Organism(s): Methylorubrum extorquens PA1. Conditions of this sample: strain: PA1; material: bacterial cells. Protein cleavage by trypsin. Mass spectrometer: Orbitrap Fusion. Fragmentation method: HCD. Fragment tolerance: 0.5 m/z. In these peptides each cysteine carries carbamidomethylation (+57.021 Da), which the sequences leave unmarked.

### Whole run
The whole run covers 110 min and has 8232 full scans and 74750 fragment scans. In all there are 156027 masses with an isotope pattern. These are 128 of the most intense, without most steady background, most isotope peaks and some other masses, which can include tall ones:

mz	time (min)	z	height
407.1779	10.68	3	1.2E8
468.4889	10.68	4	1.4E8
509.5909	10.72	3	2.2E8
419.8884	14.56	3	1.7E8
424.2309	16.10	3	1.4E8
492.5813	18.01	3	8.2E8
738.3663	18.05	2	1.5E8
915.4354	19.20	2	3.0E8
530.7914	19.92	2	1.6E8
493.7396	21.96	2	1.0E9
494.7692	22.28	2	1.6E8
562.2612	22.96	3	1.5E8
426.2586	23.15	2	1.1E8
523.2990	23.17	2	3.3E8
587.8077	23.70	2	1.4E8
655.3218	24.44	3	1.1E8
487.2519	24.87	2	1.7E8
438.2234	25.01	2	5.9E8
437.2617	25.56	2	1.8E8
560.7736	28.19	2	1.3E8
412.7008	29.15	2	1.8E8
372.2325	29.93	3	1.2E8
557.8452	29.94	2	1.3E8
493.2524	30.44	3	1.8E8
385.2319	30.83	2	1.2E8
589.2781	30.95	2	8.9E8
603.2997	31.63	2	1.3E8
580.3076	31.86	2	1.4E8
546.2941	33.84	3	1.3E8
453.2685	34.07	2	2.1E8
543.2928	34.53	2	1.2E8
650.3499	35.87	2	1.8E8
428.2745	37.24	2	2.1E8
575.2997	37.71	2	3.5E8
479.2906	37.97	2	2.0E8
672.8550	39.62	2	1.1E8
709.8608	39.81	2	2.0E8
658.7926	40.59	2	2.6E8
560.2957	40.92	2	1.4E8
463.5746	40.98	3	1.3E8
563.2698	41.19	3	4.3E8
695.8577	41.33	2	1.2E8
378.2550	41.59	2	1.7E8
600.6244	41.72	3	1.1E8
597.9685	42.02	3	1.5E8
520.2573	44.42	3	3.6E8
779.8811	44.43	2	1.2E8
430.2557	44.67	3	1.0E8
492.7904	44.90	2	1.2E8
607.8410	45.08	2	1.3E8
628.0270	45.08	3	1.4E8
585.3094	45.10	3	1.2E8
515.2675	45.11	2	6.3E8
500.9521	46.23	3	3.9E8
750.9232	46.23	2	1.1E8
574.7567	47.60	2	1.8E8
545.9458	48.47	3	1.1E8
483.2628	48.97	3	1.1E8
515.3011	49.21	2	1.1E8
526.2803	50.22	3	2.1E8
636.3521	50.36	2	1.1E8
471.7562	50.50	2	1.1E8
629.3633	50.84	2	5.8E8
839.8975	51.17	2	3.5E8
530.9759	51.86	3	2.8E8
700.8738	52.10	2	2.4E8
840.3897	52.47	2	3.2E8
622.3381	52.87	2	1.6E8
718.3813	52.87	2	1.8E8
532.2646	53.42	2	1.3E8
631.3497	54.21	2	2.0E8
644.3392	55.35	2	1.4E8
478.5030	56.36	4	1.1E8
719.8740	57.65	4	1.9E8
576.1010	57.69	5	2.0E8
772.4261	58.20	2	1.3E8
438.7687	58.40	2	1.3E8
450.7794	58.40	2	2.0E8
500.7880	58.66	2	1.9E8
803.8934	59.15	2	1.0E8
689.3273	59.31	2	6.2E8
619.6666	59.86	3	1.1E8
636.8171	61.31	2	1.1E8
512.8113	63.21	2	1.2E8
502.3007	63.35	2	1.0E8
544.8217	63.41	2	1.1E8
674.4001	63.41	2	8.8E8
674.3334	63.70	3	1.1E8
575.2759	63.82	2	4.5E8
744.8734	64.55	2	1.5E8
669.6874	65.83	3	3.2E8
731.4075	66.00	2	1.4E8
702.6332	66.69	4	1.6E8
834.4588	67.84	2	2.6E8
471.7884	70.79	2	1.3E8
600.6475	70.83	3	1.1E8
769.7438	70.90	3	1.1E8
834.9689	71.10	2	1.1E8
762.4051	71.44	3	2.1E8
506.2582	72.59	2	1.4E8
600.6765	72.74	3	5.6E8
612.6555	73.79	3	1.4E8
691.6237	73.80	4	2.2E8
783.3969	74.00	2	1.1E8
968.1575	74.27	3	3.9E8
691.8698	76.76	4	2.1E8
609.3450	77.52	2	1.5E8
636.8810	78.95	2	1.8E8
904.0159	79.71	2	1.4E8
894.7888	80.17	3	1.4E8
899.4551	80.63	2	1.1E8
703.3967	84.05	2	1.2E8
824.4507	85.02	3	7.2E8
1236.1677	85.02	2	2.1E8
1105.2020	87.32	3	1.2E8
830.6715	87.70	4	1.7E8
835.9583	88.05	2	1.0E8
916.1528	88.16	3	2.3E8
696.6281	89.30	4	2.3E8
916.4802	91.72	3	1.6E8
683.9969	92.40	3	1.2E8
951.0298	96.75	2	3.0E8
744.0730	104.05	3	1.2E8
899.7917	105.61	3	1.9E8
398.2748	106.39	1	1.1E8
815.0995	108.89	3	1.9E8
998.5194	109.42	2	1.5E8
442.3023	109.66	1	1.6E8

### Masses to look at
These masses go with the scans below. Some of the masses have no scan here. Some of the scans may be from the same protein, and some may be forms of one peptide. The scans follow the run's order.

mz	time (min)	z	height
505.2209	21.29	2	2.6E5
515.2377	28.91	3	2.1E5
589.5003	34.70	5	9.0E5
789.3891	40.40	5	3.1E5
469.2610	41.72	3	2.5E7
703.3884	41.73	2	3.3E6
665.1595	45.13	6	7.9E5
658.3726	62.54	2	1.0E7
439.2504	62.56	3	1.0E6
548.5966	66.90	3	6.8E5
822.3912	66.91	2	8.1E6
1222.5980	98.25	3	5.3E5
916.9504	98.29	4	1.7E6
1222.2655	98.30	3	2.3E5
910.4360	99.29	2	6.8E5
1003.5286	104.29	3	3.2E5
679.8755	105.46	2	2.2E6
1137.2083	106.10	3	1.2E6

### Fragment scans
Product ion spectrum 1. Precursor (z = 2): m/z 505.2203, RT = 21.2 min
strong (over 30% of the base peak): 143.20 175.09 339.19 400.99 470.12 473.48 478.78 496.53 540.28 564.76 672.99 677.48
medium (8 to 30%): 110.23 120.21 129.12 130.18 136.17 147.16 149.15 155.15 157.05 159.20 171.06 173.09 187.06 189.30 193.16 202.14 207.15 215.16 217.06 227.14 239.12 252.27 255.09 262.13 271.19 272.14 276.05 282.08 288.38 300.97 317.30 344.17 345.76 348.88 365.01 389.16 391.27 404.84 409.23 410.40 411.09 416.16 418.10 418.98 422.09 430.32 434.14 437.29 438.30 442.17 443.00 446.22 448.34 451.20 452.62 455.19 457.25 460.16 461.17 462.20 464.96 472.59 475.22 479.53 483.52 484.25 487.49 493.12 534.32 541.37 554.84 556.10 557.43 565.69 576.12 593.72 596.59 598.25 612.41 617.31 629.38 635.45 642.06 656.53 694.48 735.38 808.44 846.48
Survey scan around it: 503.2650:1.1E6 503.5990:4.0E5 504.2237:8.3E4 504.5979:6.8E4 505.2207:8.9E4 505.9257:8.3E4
Assignment: GGSMHMFSR
Est. probability: 99%
Assigned peaks:
y4+ 540.28
y5+ 677.48
y5++ 339.19
b5+ 470.12
parent-H2O++ 496.53
y1+ 175.09
b3+ 202.14
y4+ M+1 541.37
y3+ 409.23
y2+ 262.13
y6+ 808.44

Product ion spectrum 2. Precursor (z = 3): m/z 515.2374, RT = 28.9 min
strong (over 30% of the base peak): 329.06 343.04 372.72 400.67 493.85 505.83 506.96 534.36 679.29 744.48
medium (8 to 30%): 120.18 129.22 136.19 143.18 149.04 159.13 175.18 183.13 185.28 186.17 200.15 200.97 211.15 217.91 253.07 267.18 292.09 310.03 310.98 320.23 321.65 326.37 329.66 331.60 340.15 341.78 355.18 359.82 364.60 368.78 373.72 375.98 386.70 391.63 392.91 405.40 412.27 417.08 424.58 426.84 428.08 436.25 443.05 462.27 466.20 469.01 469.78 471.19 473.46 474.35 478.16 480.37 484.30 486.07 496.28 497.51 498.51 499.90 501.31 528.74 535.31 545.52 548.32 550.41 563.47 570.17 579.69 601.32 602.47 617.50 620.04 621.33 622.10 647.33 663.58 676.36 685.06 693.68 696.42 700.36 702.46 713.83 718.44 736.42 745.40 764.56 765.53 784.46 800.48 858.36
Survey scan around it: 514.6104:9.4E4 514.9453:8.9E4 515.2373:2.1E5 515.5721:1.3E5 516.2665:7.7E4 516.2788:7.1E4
Assignment: M[Oxidation]RDEHDPIEMVR
Est. probability: 99%
Assigned peaks:
b6++ 400.67
y6+ 744.48
y4+ 534.36
y6++ 372.72
b8++ 505.83
b5++ 343.04
y1+ 175.18
y6+ M+1 745.40
y4+ M+1 535.31
y5+ 647.33
y3+ 405.40
b4+ 548.32
b6+ 800.48
y9++ 563.47

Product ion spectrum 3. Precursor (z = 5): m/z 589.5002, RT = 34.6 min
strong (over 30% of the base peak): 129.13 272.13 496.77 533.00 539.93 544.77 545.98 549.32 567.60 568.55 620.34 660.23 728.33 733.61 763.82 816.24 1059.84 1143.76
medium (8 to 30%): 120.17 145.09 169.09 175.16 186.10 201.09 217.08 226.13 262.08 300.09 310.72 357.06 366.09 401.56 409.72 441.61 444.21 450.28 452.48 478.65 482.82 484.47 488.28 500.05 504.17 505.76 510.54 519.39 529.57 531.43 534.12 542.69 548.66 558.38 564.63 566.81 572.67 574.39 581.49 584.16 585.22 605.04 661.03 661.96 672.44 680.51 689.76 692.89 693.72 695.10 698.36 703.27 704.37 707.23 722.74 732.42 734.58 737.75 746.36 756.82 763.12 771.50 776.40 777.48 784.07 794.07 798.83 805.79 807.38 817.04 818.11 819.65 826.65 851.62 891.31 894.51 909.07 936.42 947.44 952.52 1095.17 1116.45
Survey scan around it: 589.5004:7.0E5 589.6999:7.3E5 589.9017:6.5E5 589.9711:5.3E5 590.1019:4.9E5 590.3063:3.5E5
Assignment: GAGSEAGKPAAETDAPQHRPAPNIPQFTK
Est. probability: 99%
Assigned peaks:
y14+++ 544.77
y14++ 816.24
b2+ 129.13
y21++ 1143.76
y5+ 620.34
y6+ 733.61
y19++ 1059.84
y15++ 851.62
y16++ 909.07
b3+ 186.10
F immonium 120.17
y20++ 1095.17

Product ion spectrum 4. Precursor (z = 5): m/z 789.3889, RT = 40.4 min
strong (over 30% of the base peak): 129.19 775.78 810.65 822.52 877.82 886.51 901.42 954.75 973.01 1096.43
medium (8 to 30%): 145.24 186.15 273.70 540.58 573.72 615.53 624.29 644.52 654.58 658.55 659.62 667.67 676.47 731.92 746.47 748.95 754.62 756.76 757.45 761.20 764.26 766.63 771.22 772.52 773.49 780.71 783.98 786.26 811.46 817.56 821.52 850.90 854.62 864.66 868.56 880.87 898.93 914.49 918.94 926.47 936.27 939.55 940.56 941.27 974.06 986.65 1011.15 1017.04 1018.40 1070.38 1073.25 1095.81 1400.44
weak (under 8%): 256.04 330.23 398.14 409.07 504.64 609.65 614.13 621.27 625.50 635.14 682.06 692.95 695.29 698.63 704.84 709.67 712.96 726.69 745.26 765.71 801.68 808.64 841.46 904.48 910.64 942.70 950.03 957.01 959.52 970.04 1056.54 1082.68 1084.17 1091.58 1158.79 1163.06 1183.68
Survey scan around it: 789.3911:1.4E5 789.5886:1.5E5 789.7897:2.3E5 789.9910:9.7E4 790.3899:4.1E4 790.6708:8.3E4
Relative to scan 3, this peptide measures about 999.44 Da heavier. Shared peaks include scan 3's b2+ and b3+. Shifted by that mass, divided by the ion's charge: scan 3's y14+++ to 877.82 (y22+++ here).
Assignment: GAGSEAGKPAAETDAPQHRPAPNIPQFTKDEDLHAYR
Est. probability: 99%
Assigned peaks:
y13++ 810.65
y23+++ 901.42
b2+ 129.19
y22+++ 877.82
y7-NH3+ 886.51
b24+++ 775.78
b8+ 658.55
b3+ 186.15
parent-H2O^5 786.26
y8+ 1018.40
y4++ 273.70
b21+++ 667.67
y6-NH3+ 757.45
y18++ 1056.54

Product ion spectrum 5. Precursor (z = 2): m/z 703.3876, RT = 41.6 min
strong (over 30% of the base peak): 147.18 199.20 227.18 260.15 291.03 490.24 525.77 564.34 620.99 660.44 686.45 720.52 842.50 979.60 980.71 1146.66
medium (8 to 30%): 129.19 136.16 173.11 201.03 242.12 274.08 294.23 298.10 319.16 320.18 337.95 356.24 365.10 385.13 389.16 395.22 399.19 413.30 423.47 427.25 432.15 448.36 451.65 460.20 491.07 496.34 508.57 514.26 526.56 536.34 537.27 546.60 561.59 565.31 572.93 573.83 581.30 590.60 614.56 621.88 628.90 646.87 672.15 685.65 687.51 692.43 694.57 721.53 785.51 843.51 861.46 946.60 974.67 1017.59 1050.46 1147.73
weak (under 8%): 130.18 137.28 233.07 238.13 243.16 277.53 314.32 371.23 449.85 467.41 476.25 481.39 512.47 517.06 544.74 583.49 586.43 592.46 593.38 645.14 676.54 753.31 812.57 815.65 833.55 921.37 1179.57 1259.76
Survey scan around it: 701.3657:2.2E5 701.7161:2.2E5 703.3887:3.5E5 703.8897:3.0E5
Assignment: LLEAHGVPEAELK
Est. probability: 99%
Assigned peaks:
y6+ 686.45
y9++ 490.24
y8+ 842.50
y2+ 260.15
b7+ 720.52
y10++ 525.77
a2+ 199.20
y1+ 147.18
b11+ 1146.66
b2+ 227.18
y9+ 979.60
b5+ 564.34
y9+ M+1 980.71
a7+ 692.43
parent-H2O++ 694.57
y11++ 590.60
y12++ 646.87
b11+ M+1 1147.73
b10+ 1017.59
a5+ 536.34
y7+ 785.51
b7+ M+1 721.53
y3+ 389.16
y1-H2O+ 129.19
y6+ M+1 687.51
b4+ 427.25
b9+ 946.60
b5+ M+1 565.31
b3+ 356.24
y4+ 460.20
y8+ M+1 843.51
y10+ 1050.46
a6+ 593.38
y11+ 1179.57
y3-H2O+ 371.23
b12+ 1259.76
y9-H2O++ 481.39

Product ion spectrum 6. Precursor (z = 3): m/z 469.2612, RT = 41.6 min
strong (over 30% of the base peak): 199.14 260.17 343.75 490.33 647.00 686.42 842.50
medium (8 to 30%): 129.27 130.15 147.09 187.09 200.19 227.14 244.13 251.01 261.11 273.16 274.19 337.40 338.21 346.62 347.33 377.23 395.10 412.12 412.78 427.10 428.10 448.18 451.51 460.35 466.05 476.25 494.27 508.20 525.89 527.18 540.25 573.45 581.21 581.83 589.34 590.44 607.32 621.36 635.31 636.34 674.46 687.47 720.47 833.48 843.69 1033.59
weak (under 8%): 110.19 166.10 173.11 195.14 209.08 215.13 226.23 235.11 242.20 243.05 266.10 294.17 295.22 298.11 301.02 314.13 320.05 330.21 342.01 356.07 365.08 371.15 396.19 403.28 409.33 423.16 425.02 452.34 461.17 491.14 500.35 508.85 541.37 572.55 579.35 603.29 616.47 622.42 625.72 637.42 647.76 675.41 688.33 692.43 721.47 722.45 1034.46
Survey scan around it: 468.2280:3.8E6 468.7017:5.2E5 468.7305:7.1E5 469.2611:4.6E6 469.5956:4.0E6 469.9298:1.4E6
The same neutral mass as scan 5, in a different charge state and at about the same time. The peaks in common include scan 5's y2+, y4+, y6+, y8+, y9++, y10++, y11++ and y12++.
Assignment: LLEAHGVPEAELK
Est. probability: 99%
Assigned peaks:
y6+ 686.42
a2+ 199.14
y9++ 490.33
y12++ 647.00
y2+ 260.17
y8+ 842.50
y6++ 343.75
b2+ 227.14
y6+ M+1 687.47
y1+ 147.09
y4+ 460.35
y11++ 590.44
y10++ 525.89
b6+ 621.36
b7+ 720.47
b3-H2O+ 338.21
y8+ M+1 843.69
y5+ 589.34
y8-H2O++ 412.78
H immonium 110.19
b6+ M+1 622.42
y3++ 195.14
y2-H2O+ 242.20
b6-H2O+ 603.29
b7+ M+1 721.47
y4+ M+1 461.17

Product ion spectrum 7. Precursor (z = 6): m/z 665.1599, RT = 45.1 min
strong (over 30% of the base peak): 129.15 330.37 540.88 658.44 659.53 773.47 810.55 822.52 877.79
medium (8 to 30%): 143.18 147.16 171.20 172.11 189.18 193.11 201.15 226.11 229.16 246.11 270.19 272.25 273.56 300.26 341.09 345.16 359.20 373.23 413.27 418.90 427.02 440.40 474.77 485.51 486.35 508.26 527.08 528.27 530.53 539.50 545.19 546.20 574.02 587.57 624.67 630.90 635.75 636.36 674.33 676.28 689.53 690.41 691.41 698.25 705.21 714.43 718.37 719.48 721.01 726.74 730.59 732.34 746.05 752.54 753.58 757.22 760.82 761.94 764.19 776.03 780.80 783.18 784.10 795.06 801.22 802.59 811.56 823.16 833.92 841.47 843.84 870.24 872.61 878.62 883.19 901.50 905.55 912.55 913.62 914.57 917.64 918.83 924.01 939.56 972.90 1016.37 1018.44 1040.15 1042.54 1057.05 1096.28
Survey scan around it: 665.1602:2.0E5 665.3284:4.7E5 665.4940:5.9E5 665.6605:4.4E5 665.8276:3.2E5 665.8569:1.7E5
Relative to scan 4, this peptide measures about 43.01 Da heavier. The peaks in common include that scan's y8+, y13++ and y22+++. Moved by the same mass: scan 4's b2+ to 172.11, b3+ to 229.16.
Assignment: [Carbamyl]-GAGSEAGKPAAETDAPQHRPAPNIPQFTKDEDLHAYR
Est. probability: 90%
Assigned peaks:
y13++ 810.55
y22+++ 877.79
b20+++ 658.44
b25+++ 822.52
y5++ 330.37
b3+ 229.16
y8+ 1018.44
b2+ 172.11
a3+ 201.15

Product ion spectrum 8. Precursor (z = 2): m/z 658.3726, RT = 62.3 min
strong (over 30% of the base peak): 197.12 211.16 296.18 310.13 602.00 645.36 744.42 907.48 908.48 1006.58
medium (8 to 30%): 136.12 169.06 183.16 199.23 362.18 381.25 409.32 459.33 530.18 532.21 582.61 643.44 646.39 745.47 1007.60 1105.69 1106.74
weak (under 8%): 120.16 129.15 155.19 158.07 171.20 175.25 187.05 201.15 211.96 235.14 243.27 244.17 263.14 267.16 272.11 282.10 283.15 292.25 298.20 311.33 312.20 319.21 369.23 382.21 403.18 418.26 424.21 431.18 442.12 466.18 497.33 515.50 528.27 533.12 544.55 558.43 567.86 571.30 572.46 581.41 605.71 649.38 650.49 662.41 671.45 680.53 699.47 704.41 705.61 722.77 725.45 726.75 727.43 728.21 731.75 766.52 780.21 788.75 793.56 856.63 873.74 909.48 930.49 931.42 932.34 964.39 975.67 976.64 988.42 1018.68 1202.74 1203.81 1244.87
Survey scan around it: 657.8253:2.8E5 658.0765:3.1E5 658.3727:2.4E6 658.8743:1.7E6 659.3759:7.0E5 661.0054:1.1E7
Assignment: LPVVYVIENNR
Est. probability: 99%
Assigned peaks:
y7+ 907.48
y8+ 1006.58
y6+ 744.42
b2+ 211.16
y10++ 602.00
y5+ 645.36
b3+ 310.13
y7+ M+1 908.48
a2+ 183.16
y9+ 1105.69
y8+ M+1 1007.60
b4+ 409.32
y5+ M+1 646.39
y4+ 532.21
a4+ 381.25
y6+ M+1 745.47
Y immonium 136.12
y9+ M+1 1106.74
a6+ 643.44
y10+ 1202.74
y3+ 403.18
b5+ 572.46
b6+ 671.45
b7-H2O+ 766.52
b3-H2O+ 292.25
y1+ 175.25
y10+ M+1 1203.81
y6-NH3+ 727.43
y4+ M+1 533.12
y2-NH3+ 272.11
y1-NH3+ 158.07

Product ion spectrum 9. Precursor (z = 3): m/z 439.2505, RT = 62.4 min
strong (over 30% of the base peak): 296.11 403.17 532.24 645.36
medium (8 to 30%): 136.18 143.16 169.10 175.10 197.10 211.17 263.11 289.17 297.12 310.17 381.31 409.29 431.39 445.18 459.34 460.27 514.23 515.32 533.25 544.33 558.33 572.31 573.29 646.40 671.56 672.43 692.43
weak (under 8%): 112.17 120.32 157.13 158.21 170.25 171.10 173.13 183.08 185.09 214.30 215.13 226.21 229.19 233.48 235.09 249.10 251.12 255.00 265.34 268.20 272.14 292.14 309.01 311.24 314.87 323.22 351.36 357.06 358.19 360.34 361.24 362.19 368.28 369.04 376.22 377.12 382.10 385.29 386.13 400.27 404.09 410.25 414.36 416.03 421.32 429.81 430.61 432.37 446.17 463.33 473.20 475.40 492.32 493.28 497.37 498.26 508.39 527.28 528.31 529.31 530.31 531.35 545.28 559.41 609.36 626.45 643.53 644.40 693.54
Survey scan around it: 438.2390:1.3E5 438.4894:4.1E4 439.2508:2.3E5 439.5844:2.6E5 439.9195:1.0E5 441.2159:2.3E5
Same neutral mass as scan 8, in a different charge state and at about the same time. The peaks in common include scan 8's b2+, b3+, b4+, b5+, y1+, y3+, y4+ and y5+.
Assignment: LPVVYVIENNR
Est. probability: 99%
Assigned peaks:
y4+ 532.24
y3+ 403.17
y5+ 645.36
y4+ M+1 533.25
b5+ 572.31
b4+ 409.29
y4-H2O+ or b9++ 514.23
b3+ 310.17
y1+ 175.10
y5+ M+1 646.40
y9-H2O++ or a5+ 544.33
Y immonium 136.18
a4+ 381.31
y2+ 289.17
b2+ 211.17
b5+ M+1 573.29
y3+ M+1 404.09
b4+ M+1 410.25

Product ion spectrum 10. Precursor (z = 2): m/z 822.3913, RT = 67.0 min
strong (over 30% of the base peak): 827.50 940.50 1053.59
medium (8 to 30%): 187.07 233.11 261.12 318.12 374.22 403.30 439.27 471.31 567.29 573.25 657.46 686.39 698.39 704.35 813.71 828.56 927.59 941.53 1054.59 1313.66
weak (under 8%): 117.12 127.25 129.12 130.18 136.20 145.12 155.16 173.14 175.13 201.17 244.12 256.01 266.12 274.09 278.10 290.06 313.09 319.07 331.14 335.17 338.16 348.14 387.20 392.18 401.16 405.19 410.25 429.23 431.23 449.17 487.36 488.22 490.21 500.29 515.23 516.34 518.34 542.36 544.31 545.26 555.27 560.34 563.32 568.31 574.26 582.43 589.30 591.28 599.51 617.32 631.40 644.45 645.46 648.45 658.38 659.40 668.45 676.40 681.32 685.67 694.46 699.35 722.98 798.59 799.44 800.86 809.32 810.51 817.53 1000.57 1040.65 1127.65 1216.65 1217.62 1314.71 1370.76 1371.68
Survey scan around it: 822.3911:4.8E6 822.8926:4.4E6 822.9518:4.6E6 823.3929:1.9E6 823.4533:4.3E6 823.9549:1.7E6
Assignment: SGEGPYILEMQTYR
Est. probability: 99%
Assigned peaks:
y7+ 940.50
y6+ 827.50
y8+ 1053.59
y5+ 698.39
y7+ M+1 941.53
y6+ M+1 828.56
y4+ 567.29
b6-H2O+ 573.25
y10++ 657.46
y3+ 439.27
b7-H2O+ 686.39
y8+ M+1 1054.59
y10+ 1313.66
parent-H2O++ 813.71
b7+ 704.35
b6+ 591.28
y11+ 1370.76
y1+ 175.13
y2+ 338.16
y9+ 1216.65
b2+ 145.12
Y immonium 136.20
a7+ 676.40
y10+ M+1 1314.71
y5+ M+1 699.35
y9+ M+1 1217.62
b8-H2O+ 799.44
b3+ 274.09
b8+ 817.53
b4-H2O+ 313.09
b4+ 331.14
a6+ 563.32
y11+ M+1 1371.68
b5-H2O+ 410.25
y4+ M+1 568.31
a2+ 117.12
y5-NH3+ 681.32

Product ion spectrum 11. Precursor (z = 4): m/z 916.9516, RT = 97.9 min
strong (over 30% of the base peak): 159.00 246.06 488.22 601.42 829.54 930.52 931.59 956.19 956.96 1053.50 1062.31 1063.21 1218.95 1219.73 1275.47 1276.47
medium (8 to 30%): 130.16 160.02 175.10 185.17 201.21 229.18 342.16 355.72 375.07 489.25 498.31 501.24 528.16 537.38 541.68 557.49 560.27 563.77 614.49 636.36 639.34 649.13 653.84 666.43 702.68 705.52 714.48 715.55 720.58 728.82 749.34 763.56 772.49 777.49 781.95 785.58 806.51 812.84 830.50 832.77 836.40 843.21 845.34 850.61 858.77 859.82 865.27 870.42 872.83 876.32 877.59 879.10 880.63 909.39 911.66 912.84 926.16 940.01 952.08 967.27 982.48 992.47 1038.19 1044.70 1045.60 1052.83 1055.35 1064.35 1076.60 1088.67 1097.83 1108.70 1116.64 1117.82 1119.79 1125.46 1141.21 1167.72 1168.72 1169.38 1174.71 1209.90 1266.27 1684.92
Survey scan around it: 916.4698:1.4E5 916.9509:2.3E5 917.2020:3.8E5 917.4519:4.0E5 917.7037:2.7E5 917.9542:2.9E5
Assignment: VREIVNESADFATHDPEPDPSELWTDILLEAR
Est. probability: 99%
Assigned peaks:
b17++ 956.19
b19++ 1062.31
b23++ 1275.47
W immonium 159.00
b22++ 1218.95
y5+ 601.42
y2+ 246.06
y4+ 488.22
y7+ 829.54
y8+ 930.52
b15++ 843.21
y3+ 375.07
y9+ 1116.64
b4+ 498.31
y6+ 714.48
b23+++ 850.61
b23-H2O++ 1266.27
y1+ 175.10
b12++ 666.43
b29+++ 1097.83
y20++ 1167.72
y2-NH3+ 229.18
y4+ M+1 489.25
b10++ 557.49
y6+ M+1 715.55
b14++ 785.58
y9+ M+1 1117.82
b15+ 1684.92
b8-H2O+ 909.39

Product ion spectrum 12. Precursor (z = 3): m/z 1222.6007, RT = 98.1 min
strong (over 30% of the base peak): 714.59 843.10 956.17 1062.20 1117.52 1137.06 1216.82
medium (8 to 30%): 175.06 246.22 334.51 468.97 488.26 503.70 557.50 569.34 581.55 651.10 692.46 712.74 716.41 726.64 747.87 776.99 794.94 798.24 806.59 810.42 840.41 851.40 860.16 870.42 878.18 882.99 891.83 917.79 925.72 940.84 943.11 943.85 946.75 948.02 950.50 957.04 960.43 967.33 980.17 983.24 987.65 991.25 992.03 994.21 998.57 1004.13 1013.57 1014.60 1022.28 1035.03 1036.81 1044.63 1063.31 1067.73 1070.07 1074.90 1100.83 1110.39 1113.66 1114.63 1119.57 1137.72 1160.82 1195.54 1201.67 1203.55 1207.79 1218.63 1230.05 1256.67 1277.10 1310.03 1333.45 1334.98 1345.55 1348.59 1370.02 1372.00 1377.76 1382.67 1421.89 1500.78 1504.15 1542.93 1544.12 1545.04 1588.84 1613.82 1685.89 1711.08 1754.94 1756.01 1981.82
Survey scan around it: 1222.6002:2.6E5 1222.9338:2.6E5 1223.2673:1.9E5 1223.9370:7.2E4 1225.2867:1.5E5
Assignment: VREIVNESADFATHDPEPDPSELWTDILLEAR via the M+1 peak
Est. probability: 99%
Assigned peaks:
b19++ 1062.20
b15++ 843.10
b17++ 956.17
y19++ 1117.52
y6+ 714.59
b9+ 998.57
y13+ M+1 1544.12
b7+ 840.41
y13+ 1542.93
y17++ 991.25
y15++ 878.18
b10++ 557.50
y1+ 175.06
b22++ 1218.63
b10+ 1113.66
y22++ 1277.10
b16++ 891.83
y15+ 1754.94
y4+ 488.26
y21++ 1203.55
y24++ 1370.02
y2+ 246.22

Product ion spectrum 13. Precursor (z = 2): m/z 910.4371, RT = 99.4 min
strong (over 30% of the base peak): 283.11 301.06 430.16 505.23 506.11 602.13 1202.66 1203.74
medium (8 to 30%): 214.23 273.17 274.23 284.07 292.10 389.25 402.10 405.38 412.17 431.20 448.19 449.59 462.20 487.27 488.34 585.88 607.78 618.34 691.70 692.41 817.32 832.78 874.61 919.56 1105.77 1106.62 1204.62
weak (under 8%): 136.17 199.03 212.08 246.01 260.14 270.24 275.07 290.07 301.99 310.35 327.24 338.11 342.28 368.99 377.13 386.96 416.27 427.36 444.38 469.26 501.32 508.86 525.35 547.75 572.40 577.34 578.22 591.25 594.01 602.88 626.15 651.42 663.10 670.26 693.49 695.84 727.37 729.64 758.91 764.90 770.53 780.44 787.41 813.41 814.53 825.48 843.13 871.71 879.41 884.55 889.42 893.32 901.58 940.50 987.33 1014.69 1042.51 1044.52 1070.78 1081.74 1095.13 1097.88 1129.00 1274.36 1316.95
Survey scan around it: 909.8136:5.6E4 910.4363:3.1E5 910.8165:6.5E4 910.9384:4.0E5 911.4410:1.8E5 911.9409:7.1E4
Assignment: [Carbamyl]-GLSFGIPGEQVDGMDVR
Est. probability: 90%
Assigned peaks:
b5+ 505.23
b4-H2O+ 430.16
y11+ 1202.66
y11+ M+1 1203.74
b5+ M+1 506.11
b3+ 301.06
y11++ 602.13
b3-H2O+ 283.11
y2+ 274.23
b2+ 214.23
b4-H2O+ M+1 431.20
b4+ 448.19
y6+ 692.41
b6+ 618.34
b5-H2O+ 487.27
y3+ 389.25
y8+ 919.56
a3+ 273.17
y10+ 1105.77
y5+ 577.34
y6+ M+1 693.49

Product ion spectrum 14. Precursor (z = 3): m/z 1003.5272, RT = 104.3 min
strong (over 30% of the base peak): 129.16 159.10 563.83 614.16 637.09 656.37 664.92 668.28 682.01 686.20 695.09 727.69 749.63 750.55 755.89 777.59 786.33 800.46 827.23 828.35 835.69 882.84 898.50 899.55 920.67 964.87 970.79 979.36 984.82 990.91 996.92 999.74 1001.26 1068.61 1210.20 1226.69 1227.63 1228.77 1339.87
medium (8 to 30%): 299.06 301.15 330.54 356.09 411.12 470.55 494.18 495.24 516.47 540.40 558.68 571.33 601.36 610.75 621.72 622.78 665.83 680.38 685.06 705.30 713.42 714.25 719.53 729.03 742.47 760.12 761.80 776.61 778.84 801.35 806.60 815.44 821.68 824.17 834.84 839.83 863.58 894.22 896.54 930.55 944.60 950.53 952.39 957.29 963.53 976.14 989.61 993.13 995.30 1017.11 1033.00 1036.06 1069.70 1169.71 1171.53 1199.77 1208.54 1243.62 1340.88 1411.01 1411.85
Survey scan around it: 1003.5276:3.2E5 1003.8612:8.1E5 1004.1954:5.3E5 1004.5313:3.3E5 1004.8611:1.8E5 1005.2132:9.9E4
Assignment: [Carbamyl]-EKQFFGGHGIVGAQVALGTGLAFADAYLK
Est. probability: 25%
Other possibilities: EK[Carbamyl]QFFGGHGIVGAQVALGTGLAFADAYLK, probability 20%
The site of the modification is ambiguous.
Assigned peaks, assuming the first:
y12+ 1226.69
b20++ 999.74
y12+ M+1 1227.63
y10+ 1068.61
y8+ 898.50
y1-H2O+ 129.16
y13+ 1339.87
b18+++ or y12++ 614.16
b18++ 920.67
y8+ M+1 899.55
y15++ 755.89
b16++ 835.69
b9++ 516.47
y6+ 680.38
y20++ 989.61
b11+ 1243.62
y11+ 1169.71
y10+ M+1 1069.70
b2+ 301.15
y13+ M+1 1340.88

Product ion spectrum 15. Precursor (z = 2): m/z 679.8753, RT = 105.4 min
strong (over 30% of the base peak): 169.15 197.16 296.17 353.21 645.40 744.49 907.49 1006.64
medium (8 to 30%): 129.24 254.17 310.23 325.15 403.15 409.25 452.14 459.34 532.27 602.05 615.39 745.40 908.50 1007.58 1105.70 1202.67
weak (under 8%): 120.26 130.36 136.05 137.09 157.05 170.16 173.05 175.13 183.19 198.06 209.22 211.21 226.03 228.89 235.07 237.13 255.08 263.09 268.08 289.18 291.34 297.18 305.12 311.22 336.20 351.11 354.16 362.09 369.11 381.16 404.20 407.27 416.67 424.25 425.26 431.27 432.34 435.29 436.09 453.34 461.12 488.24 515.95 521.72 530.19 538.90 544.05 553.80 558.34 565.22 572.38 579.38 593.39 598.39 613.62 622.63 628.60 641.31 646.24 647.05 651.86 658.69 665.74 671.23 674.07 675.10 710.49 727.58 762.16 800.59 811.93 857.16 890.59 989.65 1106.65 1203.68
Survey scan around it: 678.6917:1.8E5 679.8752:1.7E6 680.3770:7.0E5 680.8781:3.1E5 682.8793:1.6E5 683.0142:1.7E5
Against scan 8, the neutral mass is about 43.01 Da heavier. Shared peaks include scan 8's y4+, y5+, y6+, y7+, y8+, y9+, y10+ and y10++. Shifted by that mass: that scan's b2+ to 254.17, b3+ to 353.21, b4+ to 452.14, b5+ to 615.39.
Assignment: [Carbamyl]-LPVVYVIENNR
Est. probability: 80%
Assigned peaks:
y7+ 907.49
y5+ 645.40
y8+ 1006.64
y6+ 744.49
b3+ 353.21
y4+ 532.27
y8+ M+1 1007.58
y7+ M+1 908.50
y10++ 602.05
b4+ 452.14
y3+ 403.15
b2+ 254.17
y9+ 1105.70
a1+ 129.24
y6+ M+1 745.40
a3+ 325.15
y10+ 1202.67
b5+ 615.39
y5+ M+1 646.24
b4+ M+1 453.34
y1+ 175.13
a4+ 424.25
y2+ 289.18
y9+ M+1 1106.65
Y immonium 136.05
y10+ M+1 1203.68
b3+ M+1 354.16
y3+ M+1 404.20

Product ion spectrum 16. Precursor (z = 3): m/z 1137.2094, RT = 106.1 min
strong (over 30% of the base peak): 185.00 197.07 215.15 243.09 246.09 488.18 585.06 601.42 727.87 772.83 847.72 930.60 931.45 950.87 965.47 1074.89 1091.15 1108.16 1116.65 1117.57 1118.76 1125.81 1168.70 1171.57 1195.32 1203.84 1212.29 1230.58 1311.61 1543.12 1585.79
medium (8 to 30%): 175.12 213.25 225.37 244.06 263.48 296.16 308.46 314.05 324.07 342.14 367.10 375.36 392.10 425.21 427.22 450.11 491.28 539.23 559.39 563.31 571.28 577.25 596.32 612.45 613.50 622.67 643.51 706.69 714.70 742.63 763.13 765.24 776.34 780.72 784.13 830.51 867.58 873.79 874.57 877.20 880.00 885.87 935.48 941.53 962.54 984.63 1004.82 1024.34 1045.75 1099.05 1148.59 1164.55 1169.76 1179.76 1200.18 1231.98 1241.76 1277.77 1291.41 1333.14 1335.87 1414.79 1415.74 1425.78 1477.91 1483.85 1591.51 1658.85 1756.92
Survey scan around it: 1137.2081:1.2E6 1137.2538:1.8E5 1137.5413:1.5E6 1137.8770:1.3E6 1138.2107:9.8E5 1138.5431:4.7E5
Relative to scan 11, this peptide measures about 255.17 Da lighter. The peaks in common include scan 11's y1+, y2+, y3+, y4+, y5+, y8+ and y9+. Moved by the same mass, divided by the ion's charge: scan 11's b4+ to 243.09 (b2+ here), b22++ to 1091.15 (b20++ here).
Assignment: EIVNESADFATHDPEPDPSELWTDILLEAR
Est. probability: 99%
Assigned peaks:
y9+ 1116.65
a2+ 215.15
b2+ 243.09
b20++ 1091.15
y9+ M+1 1117.57
y8+ 930.60
y13+ 1543.12
y5+ 601.42
y2+ 246.09
y4+ 488.18
y3+ 375.36
b16++ 877.20
b23++ 1291.41
y1+ 175.12
y26++ 1477.91
b3+ 342.14

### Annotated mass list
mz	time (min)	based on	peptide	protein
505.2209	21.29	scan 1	GGSMHMFSR	pdhA
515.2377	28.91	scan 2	M[Oxidation]RDEHDPIEMVR	pdhA
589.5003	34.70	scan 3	GAGSEAGKPAAETDAPQHRPAPNIPQFTK	pdhA
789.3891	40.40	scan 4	GAGSEAGKPAAETDAPQHRPAPNIPQFTKDEDLHAYR	pdhA
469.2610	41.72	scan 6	LLEAHGVPEAELK	pdhA
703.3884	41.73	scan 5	LLEAHGVPEAELK	pdhA
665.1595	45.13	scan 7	[Carbamyl]-GAGSEAGKPAAETDAPQHRPAPNIPQFTKDEDLHAYR	pdhA
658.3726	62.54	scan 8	LPVVYVIENNR	pdhA
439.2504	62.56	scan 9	LPVVYVIENNR	pdhA
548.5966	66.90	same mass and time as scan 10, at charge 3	SGEGPYILEMQTYR	pdhA
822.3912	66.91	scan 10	SGEGPYILEMQTYR	pdhA
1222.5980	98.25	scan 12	VREIVNESADFATHDPEPDPSELWTDILLEAR via the M+1 peak	pdhA
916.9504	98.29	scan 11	VREIVNESADFATHDPEPDPSELWTDILLEAR	pdhA
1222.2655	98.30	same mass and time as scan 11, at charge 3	VREIVNESADFATHDPEPDPSELWTDILLEAR	pdhA
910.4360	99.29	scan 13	[Carbamyl]-GLSFGIPGEQVDGMDVR	pdhA
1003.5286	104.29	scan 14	[Carbamyl]-EKQFFGGHGIVGAQVALGTGLAFADAYLK (only a guess)	pdhA, if the peptide is right
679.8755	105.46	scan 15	[Carbamyl]-LPVVYVIENNR (uncertain)	pdhA, if the peptide is right
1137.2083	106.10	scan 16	EIVNESADFATHDPEPDPSELWTDILLEAR	pdhA

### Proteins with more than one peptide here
- Scans 1, 2, 3, 4, 5, 6, 7, 8, 9, 10, 11, 12, 13 and 16: 10 peptides of Pyruvate dehydrogenase E1 component subunit alpha (pdhA, B7KRB6, Methylorubrum extorquens). These scans cover residues 2-38, 122-130, 190-200, 220-236, 251-264, 285-296, 299-311 and 317-348 of its 349 residues. Scans 14 and 15 may belong here too.